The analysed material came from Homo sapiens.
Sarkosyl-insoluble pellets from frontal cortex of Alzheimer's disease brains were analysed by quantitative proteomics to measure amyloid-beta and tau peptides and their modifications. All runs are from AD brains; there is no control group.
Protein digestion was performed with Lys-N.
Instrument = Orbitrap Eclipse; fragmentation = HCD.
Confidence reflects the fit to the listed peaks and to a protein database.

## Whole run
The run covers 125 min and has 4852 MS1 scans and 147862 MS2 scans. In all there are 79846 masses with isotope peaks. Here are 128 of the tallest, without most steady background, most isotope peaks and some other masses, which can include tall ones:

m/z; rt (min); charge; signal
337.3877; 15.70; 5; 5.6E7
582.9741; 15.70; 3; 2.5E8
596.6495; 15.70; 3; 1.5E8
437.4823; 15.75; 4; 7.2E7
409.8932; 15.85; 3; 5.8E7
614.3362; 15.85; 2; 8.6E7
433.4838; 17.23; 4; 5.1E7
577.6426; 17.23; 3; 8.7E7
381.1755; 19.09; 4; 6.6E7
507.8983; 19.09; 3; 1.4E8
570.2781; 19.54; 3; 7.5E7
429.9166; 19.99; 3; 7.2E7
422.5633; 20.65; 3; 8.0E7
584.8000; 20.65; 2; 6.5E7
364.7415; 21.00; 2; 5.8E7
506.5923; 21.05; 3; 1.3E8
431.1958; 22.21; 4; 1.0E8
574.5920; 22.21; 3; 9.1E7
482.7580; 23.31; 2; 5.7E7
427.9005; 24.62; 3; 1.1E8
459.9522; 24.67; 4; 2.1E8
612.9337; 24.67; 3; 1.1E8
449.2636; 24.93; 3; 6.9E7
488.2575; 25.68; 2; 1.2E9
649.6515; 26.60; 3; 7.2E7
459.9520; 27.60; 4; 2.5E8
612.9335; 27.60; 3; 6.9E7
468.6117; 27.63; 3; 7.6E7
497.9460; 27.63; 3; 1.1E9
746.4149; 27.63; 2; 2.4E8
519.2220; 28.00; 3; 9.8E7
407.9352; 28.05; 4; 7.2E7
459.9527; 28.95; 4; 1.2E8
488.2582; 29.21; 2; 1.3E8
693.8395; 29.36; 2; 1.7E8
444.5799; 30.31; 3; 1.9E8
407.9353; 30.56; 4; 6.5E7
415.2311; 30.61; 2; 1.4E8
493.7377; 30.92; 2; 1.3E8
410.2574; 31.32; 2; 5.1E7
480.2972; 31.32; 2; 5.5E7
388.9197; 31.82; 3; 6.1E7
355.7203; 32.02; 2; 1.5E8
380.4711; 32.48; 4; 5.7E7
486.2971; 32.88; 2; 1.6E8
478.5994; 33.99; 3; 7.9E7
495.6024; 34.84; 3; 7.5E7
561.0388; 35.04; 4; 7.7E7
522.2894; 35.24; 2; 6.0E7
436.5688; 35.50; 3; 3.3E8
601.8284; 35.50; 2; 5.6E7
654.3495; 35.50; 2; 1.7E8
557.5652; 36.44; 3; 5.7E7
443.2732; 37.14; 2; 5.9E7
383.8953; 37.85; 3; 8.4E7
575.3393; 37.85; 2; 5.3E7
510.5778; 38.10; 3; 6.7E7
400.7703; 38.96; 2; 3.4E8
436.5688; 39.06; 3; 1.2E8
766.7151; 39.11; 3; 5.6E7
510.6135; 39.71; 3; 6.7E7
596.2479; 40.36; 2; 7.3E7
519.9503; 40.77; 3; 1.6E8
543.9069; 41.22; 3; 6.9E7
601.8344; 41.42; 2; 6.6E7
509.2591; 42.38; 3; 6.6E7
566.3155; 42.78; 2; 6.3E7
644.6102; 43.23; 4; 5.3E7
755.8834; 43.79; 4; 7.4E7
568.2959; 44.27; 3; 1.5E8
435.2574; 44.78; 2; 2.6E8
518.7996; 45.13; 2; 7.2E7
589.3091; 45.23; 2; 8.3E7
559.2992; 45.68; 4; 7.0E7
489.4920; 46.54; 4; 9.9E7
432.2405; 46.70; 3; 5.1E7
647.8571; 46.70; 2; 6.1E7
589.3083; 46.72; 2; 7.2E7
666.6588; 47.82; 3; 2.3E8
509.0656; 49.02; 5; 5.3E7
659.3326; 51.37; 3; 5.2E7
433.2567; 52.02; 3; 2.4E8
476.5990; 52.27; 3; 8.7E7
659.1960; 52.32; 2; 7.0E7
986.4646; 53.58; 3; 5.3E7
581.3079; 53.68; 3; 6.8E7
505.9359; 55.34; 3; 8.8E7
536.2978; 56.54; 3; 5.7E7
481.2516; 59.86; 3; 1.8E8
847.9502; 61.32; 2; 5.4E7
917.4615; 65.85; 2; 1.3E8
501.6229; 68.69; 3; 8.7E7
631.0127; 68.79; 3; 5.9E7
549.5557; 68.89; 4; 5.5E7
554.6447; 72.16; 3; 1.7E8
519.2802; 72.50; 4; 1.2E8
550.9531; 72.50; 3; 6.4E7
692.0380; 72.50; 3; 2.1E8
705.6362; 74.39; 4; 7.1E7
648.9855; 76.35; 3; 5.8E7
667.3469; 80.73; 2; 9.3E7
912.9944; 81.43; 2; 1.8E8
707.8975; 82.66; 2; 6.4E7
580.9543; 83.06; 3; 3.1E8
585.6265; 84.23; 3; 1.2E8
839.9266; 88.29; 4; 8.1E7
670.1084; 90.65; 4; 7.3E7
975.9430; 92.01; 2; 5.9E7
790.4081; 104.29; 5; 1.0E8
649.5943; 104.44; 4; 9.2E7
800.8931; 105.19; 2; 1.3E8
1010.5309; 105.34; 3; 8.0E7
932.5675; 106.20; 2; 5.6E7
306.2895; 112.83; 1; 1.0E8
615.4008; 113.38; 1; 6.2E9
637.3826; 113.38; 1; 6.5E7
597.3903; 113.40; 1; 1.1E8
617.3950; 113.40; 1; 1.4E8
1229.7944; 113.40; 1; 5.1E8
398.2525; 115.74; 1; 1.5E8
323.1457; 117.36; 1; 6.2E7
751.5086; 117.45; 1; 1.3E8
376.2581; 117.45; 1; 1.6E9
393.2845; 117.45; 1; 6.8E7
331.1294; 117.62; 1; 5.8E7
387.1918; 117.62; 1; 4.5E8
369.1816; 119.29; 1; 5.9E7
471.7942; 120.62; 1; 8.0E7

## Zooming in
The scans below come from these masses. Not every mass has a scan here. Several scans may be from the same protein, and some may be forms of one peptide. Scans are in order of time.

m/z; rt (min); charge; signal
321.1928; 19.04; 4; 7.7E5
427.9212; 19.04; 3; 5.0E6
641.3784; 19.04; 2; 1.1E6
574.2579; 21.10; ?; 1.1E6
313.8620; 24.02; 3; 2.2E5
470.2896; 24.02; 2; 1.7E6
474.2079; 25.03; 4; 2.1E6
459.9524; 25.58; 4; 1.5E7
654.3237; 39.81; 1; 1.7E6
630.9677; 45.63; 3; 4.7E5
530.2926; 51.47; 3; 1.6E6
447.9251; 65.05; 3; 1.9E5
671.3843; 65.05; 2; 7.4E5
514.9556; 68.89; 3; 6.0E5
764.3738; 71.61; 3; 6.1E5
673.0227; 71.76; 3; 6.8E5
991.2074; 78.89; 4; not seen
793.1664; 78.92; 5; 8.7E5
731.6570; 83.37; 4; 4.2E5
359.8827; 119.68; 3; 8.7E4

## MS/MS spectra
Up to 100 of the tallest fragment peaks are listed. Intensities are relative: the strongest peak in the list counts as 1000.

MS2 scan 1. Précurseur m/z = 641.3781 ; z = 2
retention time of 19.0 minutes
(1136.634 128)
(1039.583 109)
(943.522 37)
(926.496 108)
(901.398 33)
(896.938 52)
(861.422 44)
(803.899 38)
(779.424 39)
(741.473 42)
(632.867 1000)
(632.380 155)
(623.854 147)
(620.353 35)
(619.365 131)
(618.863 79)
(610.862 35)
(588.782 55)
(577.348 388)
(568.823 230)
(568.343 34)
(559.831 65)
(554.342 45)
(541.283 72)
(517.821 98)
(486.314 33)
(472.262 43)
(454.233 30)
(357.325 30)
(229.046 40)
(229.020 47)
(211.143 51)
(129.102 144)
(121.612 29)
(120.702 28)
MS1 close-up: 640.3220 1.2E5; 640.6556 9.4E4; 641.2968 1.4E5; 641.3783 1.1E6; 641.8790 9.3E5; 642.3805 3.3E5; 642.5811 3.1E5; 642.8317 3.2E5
Possible peptides:
1. KPLFVRHRTQ | 0.99
Explained peaks:
ion	m/z
precursor-NH3++	632.867
y9-NH3++	568.823
precursor-H2O++	632.380
y9-NH3	1136.634
y8-NH3	1039.583
y7-NH3	926.496
b8++	517.821
y4	541.283
b9-NH3++	559.831
internal PL	211.143
y7++	472.262
b6	741.473
y6-NH3	779.424
y7	943.522
b9++	568.343
b4	486.314

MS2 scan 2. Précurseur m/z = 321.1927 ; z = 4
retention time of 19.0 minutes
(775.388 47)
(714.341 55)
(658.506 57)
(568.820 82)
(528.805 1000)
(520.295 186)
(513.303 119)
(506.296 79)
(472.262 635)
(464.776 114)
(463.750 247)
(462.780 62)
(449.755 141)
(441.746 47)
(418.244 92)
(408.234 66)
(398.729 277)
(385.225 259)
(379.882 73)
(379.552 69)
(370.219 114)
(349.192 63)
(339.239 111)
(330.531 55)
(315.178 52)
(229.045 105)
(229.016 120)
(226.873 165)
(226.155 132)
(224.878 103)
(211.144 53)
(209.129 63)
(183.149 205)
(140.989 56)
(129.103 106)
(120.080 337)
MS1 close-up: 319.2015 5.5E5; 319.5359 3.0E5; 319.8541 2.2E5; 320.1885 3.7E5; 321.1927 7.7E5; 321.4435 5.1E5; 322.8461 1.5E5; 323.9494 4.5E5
Possible peptides:
1. KPLFVRHRTQ | 0.99
Explained peaks:
ion	m/z
y8++	528.805
y7++	472.262
immonium F	120.080
y6++	398.729
y9+++	385.225
y7-NH3++	463.750
internal PL-CO	183.149
y8-NH3++	520.295
b2	226.155
b3	339.239
y9-NH3++	568.820
y5++	349.192
b2-NH3	209.129
internal PL	211.144
y7+++	315.178

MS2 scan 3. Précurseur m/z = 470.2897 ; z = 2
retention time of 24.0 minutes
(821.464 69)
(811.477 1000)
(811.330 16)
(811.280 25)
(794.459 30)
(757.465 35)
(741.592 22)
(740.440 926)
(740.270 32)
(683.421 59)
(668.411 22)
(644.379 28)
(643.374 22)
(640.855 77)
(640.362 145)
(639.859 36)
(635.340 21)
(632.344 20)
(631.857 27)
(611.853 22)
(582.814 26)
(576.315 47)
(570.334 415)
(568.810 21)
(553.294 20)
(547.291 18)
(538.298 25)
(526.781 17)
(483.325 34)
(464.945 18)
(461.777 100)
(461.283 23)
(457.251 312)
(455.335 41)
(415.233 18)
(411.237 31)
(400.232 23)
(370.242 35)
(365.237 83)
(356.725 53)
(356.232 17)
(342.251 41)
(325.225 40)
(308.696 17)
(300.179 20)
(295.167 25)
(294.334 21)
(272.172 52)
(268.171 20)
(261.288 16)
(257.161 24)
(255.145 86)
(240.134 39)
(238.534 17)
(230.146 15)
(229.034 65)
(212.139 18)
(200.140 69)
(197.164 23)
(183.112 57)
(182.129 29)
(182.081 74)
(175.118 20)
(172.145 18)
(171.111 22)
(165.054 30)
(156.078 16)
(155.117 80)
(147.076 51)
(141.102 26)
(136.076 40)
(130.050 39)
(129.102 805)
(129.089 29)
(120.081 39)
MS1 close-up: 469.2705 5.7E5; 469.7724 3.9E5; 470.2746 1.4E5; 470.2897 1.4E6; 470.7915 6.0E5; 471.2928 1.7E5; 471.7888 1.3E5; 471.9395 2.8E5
Possible peptides:
1. KAGLLGQPR | 0.99
Explained peaks:
ion	m/z
y8	811.477
y7	740.440
y5	570.334
y4	457.251
precursor-NH3++	461.777
y2-NH3	255.145
b2	200.140
y6	683.421
b2-NH3	183.112
y2	272.172
a5	455.335
a4	342.251
b3-NH3	240.134
b4	370.242
b5	483.325
y8-NH3	794.459
b2-H2O	182.129
b3	257.161
precursor-H2O++	461.283
y3	400.232
b7	668.411
internal GL	171.111
y1	175.118
a2	172.145

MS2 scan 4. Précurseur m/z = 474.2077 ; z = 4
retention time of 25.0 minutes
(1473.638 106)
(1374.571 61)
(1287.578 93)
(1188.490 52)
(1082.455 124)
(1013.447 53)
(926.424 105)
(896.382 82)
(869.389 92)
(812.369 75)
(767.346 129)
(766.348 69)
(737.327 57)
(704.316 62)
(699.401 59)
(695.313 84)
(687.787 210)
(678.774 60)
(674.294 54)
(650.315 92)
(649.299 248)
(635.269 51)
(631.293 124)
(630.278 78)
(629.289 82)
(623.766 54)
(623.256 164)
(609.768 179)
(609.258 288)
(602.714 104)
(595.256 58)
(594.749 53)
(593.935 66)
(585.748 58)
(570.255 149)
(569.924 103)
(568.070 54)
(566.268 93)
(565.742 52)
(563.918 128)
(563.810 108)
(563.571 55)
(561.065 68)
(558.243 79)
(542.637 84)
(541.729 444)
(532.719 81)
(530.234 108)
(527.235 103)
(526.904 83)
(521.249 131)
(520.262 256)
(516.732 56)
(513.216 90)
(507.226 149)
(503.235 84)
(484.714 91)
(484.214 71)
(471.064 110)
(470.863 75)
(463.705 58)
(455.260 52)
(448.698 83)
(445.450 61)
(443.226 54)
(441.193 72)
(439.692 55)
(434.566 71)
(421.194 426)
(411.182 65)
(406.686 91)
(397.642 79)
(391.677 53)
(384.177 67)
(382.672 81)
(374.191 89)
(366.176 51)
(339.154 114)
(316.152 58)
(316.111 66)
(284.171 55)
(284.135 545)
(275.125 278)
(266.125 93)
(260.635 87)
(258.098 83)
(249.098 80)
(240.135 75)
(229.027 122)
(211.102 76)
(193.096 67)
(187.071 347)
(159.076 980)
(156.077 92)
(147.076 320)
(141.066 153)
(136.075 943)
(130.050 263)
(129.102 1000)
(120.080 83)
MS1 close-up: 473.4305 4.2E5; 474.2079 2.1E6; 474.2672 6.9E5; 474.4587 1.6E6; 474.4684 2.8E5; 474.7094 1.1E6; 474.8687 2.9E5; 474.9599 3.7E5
Possible peptides:
1. KSWED(+57.02)NQQGDEALDTT | 0.15
2. KSWE(+57.02)DNQQGDEALDTT | 0.10
3. KSWEDNQQGDE(+57.02)ALDTT | 0.05
4. something unlisted | 0.70
The site of the modification is ambiguous.
Explained peaks for the first candidate:
ion	m/z
y5	520.262
y6	649.299
b11++	687.787
b10++	623.256
y6-H2O	631.293
b3-NH3++	193.096
b11	1374.571
b11-H2O++	678.774
b9++	565.742

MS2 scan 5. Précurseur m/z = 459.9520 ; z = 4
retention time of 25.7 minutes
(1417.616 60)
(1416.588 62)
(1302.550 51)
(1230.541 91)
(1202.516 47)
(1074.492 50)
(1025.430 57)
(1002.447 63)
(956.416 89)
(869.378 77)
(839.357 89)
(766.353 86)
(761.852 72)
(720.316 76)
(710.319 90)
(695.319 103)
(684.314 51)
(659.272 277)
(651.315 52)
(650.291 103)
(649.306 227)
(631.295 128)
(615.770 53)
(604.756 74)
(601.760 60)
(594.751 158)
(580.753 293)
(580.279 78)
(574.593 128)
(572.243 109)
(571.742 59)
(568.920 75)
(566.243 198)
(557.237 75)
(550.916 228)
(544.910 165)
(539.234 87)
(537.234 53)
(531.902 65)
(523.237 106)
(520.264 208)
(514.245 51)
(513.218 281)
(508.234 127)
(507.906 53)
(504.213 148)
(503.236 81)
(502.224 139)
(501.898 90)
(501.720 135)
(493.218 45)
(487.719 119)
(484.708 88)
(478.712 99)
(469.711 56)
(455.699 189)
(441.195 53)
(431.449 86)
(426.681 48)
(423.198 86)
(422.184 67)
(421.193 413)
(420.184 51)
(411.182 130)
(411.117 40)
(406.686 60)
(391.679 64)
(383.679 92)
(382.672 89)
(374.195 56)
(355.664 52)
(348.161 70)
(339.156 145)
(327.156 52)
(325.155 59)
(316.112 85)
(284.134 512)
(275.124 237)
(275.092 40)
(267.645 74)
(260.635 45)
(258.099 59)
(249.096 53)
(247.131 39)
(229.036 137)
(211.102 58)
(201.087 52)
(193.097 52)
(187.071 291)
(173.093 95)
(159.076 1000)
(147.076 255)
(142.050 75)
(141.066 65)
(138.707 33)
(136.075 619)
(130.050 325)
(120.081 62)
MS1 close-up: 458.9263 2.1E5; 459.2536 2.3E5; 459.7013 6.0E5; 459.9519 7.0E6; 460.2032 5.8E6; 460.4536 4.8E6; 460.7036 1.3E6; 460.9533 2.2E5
Possible peptides:
1. KSWEDNQQGDEALDTT | 0.60
2. something unlisted | 0.40
Explained peaks:
ion	m/z
b11++	659.272
y6	649.306
y5	520.264
precursor-NH3++++	455.699
b10++	594.751
y6-H2O	631.295
b9++	537.234
b3-NH3++	193.097

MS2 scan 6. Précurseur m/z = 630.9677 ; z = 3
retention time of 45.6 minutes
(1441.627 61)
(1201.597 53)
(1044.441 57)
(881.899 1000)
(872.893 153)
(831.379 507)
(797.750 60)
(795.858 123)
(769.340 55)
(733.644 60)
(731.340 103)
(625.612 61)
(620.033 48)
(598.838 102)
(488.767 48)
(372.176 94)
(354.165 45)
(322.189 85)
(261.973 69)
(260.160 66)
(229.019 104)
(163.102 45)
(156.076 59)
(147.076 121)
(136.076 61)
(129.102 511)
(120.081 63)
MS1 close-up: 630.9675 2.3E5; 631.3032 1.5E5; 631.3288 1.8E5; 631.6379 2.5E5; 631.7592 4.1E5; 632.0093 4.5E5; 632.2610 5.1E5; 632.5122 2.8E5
Possible peptides:
1. KTAENFRQFC(+57.02)TGEFR | 0.99
Explained peaks:
ion	m/z
y14++	881.899
y13++	831.379
y14-H2O++	872.893
y12++	795.858
y11++	731.340
y2	322.189
immonium F	120.081
y8	1044.441
y6	769.340

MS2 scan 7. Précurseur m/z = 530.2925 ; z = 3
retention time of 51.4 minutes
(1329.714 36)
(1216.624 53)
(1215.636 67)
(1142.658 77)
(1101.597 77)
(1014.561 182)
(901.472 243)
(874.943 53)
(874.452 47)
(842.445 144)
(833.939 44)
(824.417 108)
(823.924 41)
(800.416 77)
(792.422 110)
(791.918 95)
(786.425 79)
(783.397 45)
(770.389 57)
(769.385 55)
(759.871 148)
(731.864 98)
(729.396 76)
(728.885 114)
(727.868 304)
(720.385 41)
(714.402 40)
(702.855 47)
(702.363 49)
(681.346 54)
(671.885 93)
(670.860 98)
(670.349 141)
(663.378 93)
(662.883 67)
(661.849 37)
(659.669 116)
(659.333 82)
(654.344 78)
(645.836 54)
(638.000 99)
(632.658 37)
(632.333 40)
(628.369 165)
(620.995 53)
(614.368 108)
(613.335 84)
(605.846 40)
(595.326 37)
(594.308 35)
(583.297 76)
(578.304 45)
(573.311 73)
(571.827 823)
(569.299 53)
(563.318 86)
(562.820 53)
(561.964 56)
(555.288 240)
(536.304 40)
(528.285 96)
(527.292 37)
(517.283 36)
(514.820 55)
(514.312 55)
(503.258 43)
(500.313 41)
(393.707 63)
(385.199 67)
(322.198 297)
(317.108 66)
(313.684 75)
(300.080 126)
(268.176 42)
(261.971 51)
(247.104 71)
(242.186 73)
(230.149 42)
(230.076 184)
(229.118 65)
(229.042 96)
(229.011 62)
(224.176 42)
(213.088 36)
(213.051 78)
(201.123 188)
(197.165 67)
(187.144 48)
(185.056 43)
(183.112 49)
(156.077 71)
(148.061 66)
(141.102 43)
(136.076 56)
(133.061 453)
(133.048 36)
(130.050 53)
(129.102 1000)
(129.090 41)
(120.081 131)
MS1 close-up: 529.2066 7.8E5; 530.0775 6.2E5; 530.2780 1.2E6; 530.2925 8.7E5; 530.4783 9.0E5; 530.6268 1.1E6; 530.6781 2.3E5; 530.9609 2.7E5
Possible peptides:
1. KLTSNLRTIDLSNN | 0.90
Explained peaks:
ion	m/z
b10++	571.827
y1	133.061
y2-NH3	230.076
b11++	628.369
b12-NH3++	663.378
b12++	671.885
b10-NH3++	563.318
b10	1142.658
b2	242.186
y2	247.104
b12-H2O++	662.883
y3-NH3	317.108
b9++	514.312
b10-H2O++	562.820
b2-H2O	224.176
b13-NH3++	720.385

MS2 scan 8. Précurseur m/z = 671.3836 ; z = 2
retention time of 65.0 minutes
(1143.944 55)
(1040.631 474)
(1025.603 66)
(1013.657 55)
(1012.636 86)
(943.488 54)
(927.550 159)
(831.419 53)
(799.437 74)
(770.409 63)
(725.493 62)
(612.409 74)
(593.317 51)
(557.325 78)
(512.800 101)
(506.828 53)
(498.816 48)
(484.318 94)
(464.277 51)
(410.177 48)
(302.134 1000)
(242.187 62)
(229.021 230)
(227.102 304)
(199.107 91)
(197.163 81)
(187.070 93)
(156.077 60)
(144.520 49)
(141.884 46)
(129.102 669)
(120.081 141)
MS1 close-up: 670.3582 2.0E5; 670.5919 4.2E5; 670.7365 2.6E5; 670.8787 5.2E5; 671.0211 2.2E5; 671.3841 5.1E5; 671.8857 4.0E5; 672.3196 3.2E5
Possible peptides:
1. KIEIKLSDIPEG | 0.99
Explained peaks:
ion	m/z
y3	302.134
b9	1040.631
internal PE	227.102
b8	927.550
b4	484.318
y2-H2O	187.070
internal PE-CO	199.107
a9	1012.636
b5	612.409
b6	725.493
b2	242.187
b8++	464.277

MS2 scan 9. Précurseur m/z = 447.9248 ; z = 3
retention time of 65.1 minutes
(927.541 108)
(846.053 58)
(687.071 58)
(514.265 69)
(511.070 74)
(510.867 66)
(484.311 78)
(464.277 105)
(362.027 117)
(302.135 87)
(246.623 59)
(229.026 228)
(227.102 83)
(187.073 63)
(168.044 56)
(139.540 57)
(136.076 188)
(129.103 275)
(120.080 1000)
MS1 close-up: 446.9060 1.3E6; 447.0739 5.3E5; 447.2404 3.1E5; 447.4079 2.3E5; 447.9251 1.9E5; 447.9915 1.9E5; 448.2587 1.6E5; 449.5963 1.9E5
Same neutral mass as scan 8, in a different charge state and at about the same time. Shared peaks include scan 8's b4, b8, b8++ and y3.
Possible peptides:
1. KIEIKLSDIPEG | 0.90
Explained peaks:
ion	m/z
b8	927.541
b8++	464.277
y3	302.135
b4	484.311
y2-H2O	187.073

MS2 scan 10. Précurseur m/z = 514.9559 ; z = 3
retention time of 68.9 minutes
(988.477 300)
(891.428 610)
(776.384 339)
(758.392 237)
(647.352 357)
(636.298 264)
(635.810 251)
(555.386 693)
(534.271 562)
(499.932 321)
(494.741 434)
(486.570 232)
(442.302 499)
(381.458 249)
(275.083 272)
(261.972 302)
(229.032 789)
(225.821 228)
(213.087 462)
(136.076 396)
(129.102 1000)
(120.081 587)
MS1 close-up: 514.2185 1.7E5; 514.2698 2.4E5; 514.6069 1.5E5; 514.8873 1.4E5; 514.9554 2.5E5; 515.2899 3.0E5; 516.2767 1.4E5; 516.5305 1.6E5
Possible peptides:
1. KLTVLPDEIC(+57.02)NLK | 0.99
Explained peaks:
ion	m/z
y1-H2O	129.102
b5	555.386
y7	891.428
y4	534.271
b4	442.302
internal PD	213.087
y8++	494.741
y5	647.352
y8	988.477
internal C(+57.02)N	275.083
y6-H2O	758.392

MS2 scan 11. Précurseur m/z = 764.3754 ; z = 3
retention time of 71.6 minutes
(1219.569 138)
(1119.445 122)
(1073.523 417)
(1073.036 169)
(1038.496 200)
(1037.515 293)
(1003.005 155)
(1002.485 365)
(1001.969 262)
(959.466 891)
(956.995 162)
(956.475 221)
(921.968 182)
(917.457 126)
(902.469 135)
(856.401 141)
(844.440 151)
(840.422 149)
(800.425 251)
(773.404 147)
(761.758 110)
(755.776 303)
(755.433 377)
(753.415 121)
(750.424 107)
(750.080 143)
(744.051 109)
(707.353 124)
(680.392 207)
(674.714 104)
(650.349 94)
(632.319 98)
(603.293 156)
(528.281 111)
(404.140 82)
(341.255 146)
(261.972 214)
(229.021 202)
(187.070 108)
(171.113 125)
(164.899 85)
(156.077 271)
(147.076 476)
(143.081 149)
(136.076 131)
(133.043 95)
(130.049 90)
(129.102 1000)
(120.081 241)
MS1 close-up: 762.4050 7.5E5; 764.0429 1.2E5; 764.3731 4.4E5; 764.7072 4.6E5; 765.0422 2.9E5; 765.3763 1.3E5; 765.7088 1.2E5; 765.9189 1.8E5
Possible peptides:
1. KVISDTEADIGSNLRWGC(+57.02)AAAG | 0.90
Explained peaks:
ion	m/z
b9	959.466
y2	147.076
b19++	1037.515
b18++	1001.969
b15++	800.425
b17++	921.968
b20++	1073.036
b8	844.440
b7	773.404
b3	341.255
y12	1219.569
immonium C(cam)	133.043
internal WGC(+57.02)	404.140

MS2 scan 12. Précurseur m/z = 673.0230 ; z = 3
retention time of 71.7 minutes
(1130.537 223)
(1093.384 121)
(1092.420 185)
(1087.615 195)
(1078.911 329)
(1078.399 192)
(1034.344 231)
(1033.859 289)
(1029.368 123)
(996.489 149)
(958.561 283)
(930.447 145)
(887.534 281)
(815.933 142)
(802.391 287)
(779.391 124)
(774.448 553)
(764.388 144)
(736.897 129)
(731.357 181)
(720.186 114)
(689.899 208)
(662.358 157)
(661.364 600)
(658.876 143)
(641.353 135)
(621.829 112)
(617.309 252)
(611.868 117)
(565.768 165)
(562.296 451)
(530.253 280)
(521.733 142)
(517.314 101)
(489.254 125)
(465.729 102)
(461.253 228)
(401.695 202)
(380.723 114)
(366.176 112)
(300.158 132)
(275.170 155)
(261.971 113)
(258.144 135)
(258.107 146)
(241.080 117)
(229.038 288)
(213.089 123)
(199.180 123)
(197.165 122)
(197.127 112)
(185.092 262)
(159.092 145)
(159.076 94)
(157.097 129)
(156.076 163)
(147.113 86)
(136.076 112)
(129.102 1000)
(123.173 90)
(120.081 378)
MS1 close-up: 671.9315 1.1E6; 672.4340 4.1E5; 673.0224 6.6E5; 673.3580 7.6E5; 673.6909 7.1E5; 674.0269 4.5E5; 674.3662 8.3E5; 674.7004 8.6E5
Possible peptides:
1. KC(+57.02)SLQNAQEALIVTWQK | 0.99
Explained peaks:
ion	m/z
y1-H2O	129.102
y5	661.364
y6	774.448
y4	562.296
b7	802.391
y8	958.561
y7	887.534
b9++	530.253
b5	617.309
y3	461.253
b10	1130.537
b7++	401.695
y9	1087.615
b6	731.357
b10++	565.768
y2	275.170
internal QE	258.107
b8	930.447
immonium W	159.092
b9-NH3++	521.733
y2-NH3	258.144
b5-H2O++	300.158
b4	489.254
b6++	366.176
b8++	465.729
y1	147.113

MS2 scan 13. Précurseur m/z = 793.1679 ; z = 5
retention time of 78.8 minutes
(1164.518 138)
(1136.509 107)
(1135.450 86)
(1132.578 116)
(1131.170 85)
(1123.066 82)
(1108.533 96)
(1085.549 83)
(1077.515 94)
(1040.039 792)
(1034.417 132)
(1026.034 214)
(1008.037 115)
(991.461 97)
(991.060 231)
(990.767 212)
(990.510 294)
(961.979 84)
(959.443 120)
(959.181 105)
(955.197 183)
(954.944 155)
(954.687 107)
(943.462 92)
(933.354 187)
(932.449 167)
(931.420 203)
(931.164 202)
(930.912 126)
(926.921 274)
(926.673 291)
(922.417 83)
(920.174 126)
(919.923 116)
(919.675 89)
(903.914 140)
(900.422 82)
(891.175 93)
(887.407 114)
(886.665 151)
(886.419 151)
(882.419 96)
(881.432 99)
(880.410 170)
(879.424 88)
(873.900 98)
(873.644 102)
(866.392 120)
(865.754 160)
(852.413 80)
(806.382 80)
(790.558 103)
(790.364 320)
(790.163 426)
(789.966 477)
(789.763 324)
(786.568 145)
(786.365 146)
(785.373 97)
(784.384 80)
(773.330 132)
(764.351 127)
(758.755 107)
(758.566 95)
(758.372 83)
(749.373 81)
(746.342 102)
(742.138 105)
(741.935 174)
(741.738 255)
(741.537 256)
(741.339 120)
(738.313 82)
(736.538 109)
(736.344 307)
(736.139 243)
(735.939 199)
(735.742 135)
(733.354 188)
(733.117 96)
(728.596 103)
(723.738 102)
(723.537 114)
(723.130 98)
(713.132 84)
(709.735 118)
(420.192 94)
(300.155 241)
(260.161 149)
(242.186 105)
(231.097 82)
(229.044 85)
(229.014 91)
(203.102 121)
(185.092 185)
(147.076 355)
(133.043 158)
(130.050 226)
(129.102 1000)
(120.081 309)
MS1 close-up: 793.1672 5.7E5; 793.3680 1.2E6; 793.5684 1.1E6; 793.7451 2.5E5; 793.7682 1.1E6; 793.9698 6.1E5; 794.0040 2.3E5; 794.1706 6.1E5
Possible peptides:
1. KLTETC(+57.02)FLDC(+57.02)VKDFTTREVKPEETTC(+57.02)SEHC(+57.02)LQ | 0.90
Explained peaks:
ion	m/z
precursor-NH3^5 iso1	789.966
precursor-NH3^5 iso2	790.163
y1	147.076
precursor-NH3^5	789.763
precursor-NH3^5 iso3	790.364
immonium F	120.081
y1-NH3	130.050
b6	733.354
y7	933.354
immonium C(cam)	133.043
y2	260.161
y6	773.330
b2	242.186
b9	1108.533
y3	420.192
b14++	879.424
y9	1135.450

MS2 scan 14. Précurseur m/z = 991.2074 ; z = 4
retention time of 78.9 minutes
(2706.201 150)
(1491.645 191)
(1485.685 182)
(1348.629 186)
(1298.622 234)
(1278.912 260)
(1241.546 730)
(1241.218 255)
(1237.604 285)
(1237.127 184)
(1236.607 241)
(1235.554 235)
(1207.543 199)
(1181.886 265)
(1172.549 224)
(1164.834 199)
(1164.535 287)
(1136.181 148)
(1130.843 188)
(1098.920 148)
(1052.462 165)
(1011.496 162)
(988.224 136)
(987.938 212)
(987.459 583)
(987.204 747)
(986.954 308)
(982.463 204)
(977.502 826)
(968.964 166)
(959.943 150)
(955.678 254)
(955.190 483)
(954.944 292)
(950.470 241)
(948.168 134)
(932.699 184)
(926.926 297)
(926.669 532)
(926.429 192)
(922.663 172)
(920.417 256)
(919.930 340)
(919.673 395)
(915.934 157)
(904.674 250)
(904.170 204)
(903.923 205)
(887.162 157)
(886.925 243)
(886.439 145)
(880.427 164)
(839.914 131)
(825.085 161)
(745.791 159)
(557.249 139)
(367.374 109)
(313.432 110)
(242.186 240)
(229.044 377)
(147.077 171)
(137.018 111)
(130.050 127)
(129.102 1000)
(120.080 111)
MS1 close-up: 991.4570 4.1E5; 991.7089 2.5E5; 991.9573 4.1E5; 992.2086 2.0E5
Possible peptides:
1. KLTETC(+57.02)FLDC(+57.02)VKDFTTREVKPEETTC(+57.02)SEHC(+57.02)LQ | 0.60
2. something unlisted | 0.40
Explained peaks:
ion	m/z
precursor-NH3++++ iso1	987.204
precursor-NH3++++ iso2	987.459
precursor-NH3++++	986.954
b20++	1236.607
b2	242.186
b19++	1172.549
y1	147.077
y17++	1052.462
b7	880.427
y12++	745.791
y4	557.249
y1-NH3	130.050
immonium F	120.080

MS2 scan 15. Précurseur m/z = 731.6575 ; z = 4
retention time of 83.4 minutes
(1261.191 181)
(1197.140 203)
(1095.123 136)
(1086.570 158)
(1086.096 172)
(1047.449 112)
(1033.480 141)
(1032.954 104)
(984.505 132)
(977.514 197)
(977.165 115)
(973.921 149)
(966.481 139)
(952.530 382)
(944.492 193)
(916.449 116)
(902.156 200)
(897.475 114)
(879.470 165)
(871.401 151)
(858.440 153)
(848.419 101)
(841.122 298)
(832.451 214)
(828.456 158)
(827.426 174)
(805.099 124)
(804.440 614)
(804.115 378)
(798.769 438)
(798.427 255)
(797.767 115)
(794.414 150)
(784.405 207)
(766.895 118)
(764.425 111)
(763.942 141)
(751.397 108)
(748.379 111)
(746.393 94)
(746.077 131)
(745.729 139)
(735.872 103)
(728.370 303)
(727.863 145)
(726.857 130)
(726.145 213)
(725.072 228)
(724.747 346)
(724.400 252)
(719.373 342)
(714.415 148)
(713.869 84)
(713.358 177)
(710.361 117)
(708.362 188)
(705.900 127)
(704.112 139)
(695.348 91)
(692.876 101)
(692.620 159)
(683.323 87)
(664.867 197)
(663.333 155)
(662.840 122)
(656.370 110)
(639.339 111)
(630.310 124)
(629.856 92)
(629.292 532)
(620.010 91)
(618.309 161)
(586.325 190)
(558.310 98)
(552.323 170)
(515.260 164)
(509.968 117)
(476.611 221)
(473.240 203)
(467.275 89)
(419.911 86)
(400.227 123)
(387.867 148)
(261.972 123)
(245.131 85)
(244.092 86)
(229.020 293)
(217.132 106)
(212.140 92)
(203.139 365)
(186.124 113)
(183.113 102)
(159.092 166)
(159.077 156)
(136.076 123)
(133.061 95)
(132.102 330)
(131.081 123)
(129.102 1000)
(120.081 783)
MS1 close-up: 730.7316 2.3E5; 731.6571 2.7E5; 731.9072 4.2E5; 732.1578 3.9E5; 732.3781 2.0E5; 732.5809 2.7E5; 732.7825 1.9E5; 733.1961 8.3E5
Possible peptides:
1. KKLETLSLNNNHLRELPSTFGQLSAL | 0.80
2. something unlisted | 0.20
Explained peaks:
ion	m/z
b2++	129.102
immonium F	120.081
b21+++ iso1	798.769
b16++	952.530
y2	203.139
y1	132.102
b22+++	841.122
b21+++	798.427
b21++	1197.140
b22++	1261.191
b19-H2O++	1086.096
b19++	1095.123
y23++++	639.339

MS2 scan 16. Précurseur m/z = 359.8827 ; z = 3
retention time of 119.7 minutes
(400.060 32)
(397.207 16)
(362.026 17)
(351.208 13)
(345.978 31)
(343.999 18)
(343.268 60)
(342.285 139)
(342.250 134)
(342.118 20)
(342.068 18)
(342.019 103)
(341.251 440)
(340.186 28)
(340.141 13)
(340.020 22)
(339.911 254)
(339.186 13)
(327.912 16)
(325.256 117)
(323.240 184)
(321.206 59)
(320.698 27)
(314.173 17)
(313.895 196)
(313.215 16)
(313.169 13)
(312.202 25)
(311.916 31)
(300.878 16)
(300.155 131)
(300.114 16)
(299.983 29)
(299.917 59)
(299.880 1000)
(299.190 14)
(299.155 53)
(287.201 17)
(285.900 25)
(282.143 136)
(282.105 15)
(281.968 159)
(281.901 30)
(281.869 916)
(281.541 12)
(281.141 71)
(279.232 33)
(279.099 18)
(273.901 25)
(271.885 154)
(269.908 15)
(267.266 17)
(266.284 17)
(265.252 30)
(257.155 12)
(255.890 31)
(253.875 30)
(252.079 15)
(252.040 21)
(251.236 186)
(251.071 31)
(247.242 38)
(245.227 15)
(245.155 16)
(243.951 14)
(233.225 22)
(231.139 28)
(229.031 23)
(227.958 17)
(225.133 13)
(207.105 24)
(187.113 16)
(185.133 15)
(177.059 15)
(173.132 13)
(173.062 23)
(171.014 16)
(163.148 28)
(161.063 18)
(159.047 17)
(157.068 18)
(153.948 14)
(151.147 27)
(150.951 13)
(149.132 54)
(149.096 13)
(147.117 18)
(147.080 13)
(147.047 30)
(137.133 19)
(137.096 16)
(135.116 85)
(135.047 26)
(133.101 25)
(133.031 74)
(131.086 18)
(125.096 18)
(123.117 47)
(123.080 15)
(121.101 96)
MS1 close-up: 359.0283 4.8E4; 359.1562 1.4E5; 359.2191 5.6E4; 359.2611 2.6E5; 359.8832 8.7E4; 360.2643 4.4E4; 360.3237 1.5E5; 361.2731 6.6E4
Possible peptides: unassigned

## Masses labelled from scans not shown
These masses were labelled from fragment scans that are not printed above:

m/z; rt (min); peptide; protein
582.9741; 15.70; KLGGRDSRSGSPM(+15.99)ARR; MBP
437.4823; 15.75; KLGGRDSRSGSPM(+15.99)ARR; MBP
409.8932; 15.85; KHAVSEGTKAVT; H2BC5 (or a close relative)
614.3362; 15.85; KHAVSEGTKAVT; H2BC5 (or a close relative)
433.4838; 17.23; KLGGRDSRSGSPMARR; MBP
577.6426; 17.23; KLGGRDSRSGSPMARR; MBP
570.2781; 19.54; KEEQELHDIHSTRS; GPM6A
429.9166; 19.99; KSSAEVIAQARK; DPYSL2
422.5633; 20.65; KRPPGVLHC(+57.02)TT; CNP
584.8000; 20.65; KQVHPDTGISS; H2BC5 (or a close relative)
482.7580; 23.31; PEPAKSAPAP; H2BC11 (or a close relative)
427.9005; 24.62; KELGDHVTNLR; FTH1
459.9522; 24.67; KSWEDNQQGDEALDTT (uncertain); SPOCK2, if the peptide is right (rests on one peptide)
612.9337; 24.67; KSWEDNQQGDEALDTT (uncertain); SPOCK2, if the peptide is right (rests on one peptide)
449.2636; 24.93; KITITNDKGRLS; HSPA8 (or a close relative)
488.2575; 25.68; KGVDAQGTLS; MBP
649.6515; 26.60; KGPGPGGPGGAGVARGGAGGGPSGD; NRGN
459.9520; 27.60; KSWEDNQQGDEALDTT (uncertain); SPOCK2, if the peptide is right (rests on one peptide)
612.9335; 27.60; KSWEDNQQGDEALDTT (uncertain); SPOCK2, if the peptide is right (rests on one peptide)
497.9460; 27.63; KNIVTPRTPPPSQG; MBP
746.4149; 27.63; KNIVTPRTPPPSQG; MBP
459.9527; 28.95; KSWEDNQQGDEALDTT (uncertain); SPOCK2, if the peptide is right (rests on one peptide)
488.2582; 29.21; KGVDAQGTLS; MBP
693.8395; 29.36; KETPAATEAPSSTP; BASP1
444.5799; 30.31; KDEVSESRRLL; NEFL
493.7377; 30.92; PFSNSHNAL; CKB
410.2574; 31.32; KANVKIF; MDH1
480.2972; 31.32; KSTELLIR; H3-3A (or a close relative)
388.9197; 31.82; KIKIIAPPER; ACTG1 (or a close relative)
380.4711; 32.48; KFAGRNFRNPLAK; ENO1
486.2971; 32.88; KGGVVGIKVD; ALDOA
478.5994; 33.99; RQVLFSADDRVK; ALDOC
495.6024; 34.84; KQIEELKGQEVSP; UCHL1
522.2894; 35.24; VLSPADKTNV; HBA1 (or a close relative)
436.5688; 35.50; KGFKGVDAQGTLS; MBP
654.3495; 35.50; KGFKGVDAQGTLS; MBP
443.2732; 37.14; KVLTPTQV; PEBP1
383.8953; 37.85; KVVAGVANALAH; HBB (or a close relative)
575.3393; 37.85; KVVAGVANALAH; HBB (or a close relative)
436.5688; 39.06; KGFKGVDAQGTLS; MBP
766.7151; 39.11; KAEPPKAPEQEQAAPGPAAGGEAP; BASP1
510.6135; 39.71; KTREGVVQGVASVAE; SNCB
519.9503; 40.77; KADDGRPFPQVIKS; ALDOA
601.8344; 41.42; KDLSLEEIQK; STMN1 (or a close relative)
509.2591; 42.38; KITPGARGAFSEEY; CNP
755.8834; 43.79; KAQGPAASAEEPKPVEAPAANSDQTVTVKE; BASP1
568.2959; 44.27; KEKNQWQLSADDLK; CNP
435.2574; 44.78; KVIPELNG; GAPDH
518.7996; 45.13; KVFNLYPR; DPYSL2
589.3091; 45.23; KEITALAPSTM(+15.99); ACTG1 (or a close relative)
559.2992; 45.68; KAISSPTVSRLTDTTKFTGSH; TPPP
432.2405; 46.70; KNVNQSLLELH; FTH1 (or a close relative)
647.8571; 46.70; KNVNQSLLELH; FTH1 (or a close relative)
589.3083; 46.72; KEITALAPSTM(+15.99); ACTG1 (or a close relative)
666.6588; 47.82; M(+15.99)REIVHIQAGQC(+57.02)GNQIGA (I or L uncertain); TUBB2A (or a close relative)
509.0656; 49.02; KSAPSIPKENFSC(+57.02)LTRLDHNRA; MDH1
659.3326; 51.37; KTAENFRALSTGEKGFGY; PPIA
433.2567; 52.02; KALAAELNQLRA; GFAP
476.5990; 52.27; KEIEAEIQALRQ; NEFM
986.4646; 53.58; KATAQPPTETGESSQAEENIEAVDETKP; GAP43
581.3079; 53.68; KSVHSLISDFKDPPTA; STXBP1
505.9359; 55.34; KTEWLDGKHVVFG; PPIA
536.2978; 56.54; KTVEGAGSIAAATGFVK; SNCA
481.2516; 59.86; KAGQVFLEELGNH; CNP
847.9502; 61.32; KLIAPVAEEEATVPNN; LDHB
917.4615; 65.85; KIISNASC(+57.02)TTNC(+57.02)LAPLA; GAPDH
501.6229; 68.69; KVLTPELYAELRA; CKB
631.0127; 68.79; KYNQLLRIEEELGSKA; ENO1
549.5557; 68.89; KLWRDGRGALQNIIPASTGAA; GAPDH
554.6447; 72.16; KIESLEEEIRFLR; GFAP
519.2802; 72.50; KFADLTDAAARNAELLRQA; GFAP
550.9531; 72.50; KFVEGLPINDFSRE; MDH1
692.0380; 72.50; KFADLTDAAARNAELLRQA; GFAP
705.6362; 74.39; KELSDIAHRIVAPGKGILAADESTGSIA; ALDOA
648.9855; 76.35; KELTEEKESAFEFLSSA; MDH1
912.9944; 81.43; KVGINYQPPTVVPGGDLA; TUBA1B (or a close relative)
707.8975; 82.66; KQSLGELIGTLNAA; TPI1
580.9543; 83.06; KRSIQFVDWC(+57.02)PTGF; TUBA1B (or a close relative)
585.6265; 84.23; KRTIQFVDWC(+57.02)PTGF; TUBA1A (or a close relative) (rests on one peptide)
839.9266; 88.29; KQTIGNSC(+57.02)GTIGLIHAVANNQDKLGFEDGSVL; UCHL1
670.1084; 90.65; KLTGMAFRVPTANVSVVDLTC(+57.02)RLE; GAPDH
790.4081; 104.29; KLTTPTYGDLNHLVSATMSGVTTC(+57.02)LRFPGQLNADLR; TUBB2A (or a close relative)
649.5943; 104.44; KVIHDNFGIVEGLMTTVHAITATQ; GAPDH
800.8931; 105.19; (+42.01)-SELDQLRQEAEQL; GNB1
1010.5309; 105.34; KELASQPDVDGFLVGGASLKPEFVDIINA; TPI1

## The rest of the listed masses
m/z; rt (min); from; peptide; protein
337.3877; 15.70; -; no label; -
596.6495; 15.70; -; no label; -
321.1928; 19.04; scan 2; KPLFVRHRTQ; UQCRFS1 (or a close relative)
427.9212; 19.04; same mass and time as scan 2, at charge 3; KPLFVRHRTQ; UQCRFS1 (or a close relative)
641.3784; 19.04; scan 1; KPLFVRHRTQ; UQCRFS1 (or a close relative)
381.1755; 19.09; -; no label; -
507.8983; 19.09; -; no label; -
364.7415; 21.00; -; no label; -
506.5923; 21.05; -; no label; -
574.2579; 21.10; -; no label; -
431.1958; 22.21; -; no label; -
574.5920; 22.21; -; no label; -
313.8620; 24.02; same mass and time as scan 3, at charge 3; KAGLLGQPR; TIMM9
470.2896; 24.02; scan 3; KAGLLGQPR; TIMM9
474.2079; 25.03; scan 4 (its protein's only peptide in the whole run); KSWED(+57.02)NQQGDEALDTT (only a guess); SPOCK2, if the peptide is right (rests on one peptide)
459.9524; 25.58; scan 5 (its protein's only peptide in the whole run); KSWEDNQQGDEALDTT (uncertain); SPOCK2, if the peptide is right (rests on one peptide)
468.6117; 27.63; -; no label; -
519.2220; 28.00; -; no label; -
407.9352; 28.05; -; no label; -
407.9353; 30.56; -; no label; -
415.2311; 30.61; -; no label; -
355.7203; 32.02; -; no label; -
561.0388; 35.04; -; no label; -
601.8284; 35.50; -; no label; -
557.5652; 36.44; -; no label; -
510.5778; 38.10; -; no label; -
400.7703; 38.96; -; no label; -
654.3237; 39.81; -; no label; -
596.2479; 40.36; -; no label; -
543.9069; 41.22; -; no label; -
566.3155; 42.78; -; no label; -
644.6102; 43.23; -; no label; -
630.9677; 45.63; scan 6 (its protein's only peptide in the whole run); KTAENFRQFC(+57.02)TGEFR; PPIH (rests on one peptide)
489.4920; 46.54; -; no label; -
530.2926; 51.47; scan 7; KLTSNLRTIDLSNN; LRRC57
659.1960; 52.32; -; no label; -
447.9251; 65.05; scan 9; KIEIKLSDIPEG; UQCRFS1 (or a close relative)
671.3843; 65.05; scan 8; KIEIKLSDIPEG; UQCRFS1 (or a close relative)
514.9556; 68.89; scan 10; KLTVLPDEIC(+57.02)NLK; LRRC57
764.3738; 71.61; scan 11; KVISDTEADIGSNLRWGC(+57.02)AAAG; CNTN2
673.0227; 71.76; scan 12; KC(+57.02)SLQNAQEALIVTWQK; CD200
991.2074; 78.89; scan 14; KLTETC(+57.02)FLDC(+57.02)VKDFTTREVKPEETTC(+57.02)SEHC(+57.02)LQ (uncertain); TIMM9, if the peptide is right
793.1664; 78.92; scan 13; KLTETC(+57.02)FLDC(+57.02)VKDFTTREVKPEETTC(+57.02)SEHC(+57.02)LQ; TIMM9
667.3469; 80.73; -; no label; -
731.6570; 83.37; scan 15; KKLETLSLNNNHLRELPSTFGQLSAL (uncertain); LRRC57, if the peptide is right
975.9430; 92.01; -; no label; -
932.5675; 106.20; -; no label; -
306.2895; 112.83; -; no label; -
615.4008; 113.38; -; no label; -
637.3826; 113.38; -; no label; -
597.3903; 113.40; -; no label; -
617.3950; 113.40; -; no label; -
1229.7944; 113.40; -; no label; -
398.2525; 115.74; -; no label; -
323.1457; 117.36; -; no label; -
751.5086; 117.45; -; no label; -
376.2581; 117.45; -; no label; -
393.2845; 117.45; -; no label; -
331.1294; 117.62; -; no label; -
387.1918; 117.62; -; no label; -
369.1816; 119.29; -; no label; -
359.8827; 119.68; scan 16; no label; -
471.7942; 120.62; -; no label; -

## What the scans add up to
- Scans 1, 2, 8 and 9: 2 peptides of Cytochrome b-c1 complex subunit Rieske, mitochondrial (UQCRFS1, P47985). These scans cover residues 151-162 and 172-181 of its 274 residues. Each could also come from a close relative.
- Scans 3 and 13: 2 peptides of Mitochondrial import inner membrane translocase subunit Tim9 (TIMM9, Q9Y5J7). These scans cover residues 23-54 and 81-89 of its 89 residues. Scan 14 may belong here too.
- Scans 7 and 10: 2 peptides of Leucine-rich repeat-containing protein 57 (LRRC57, Q8N9N7). These scans cover residues 35-48 and 73-85 of its 239 residues. Scan 15 may belong here too.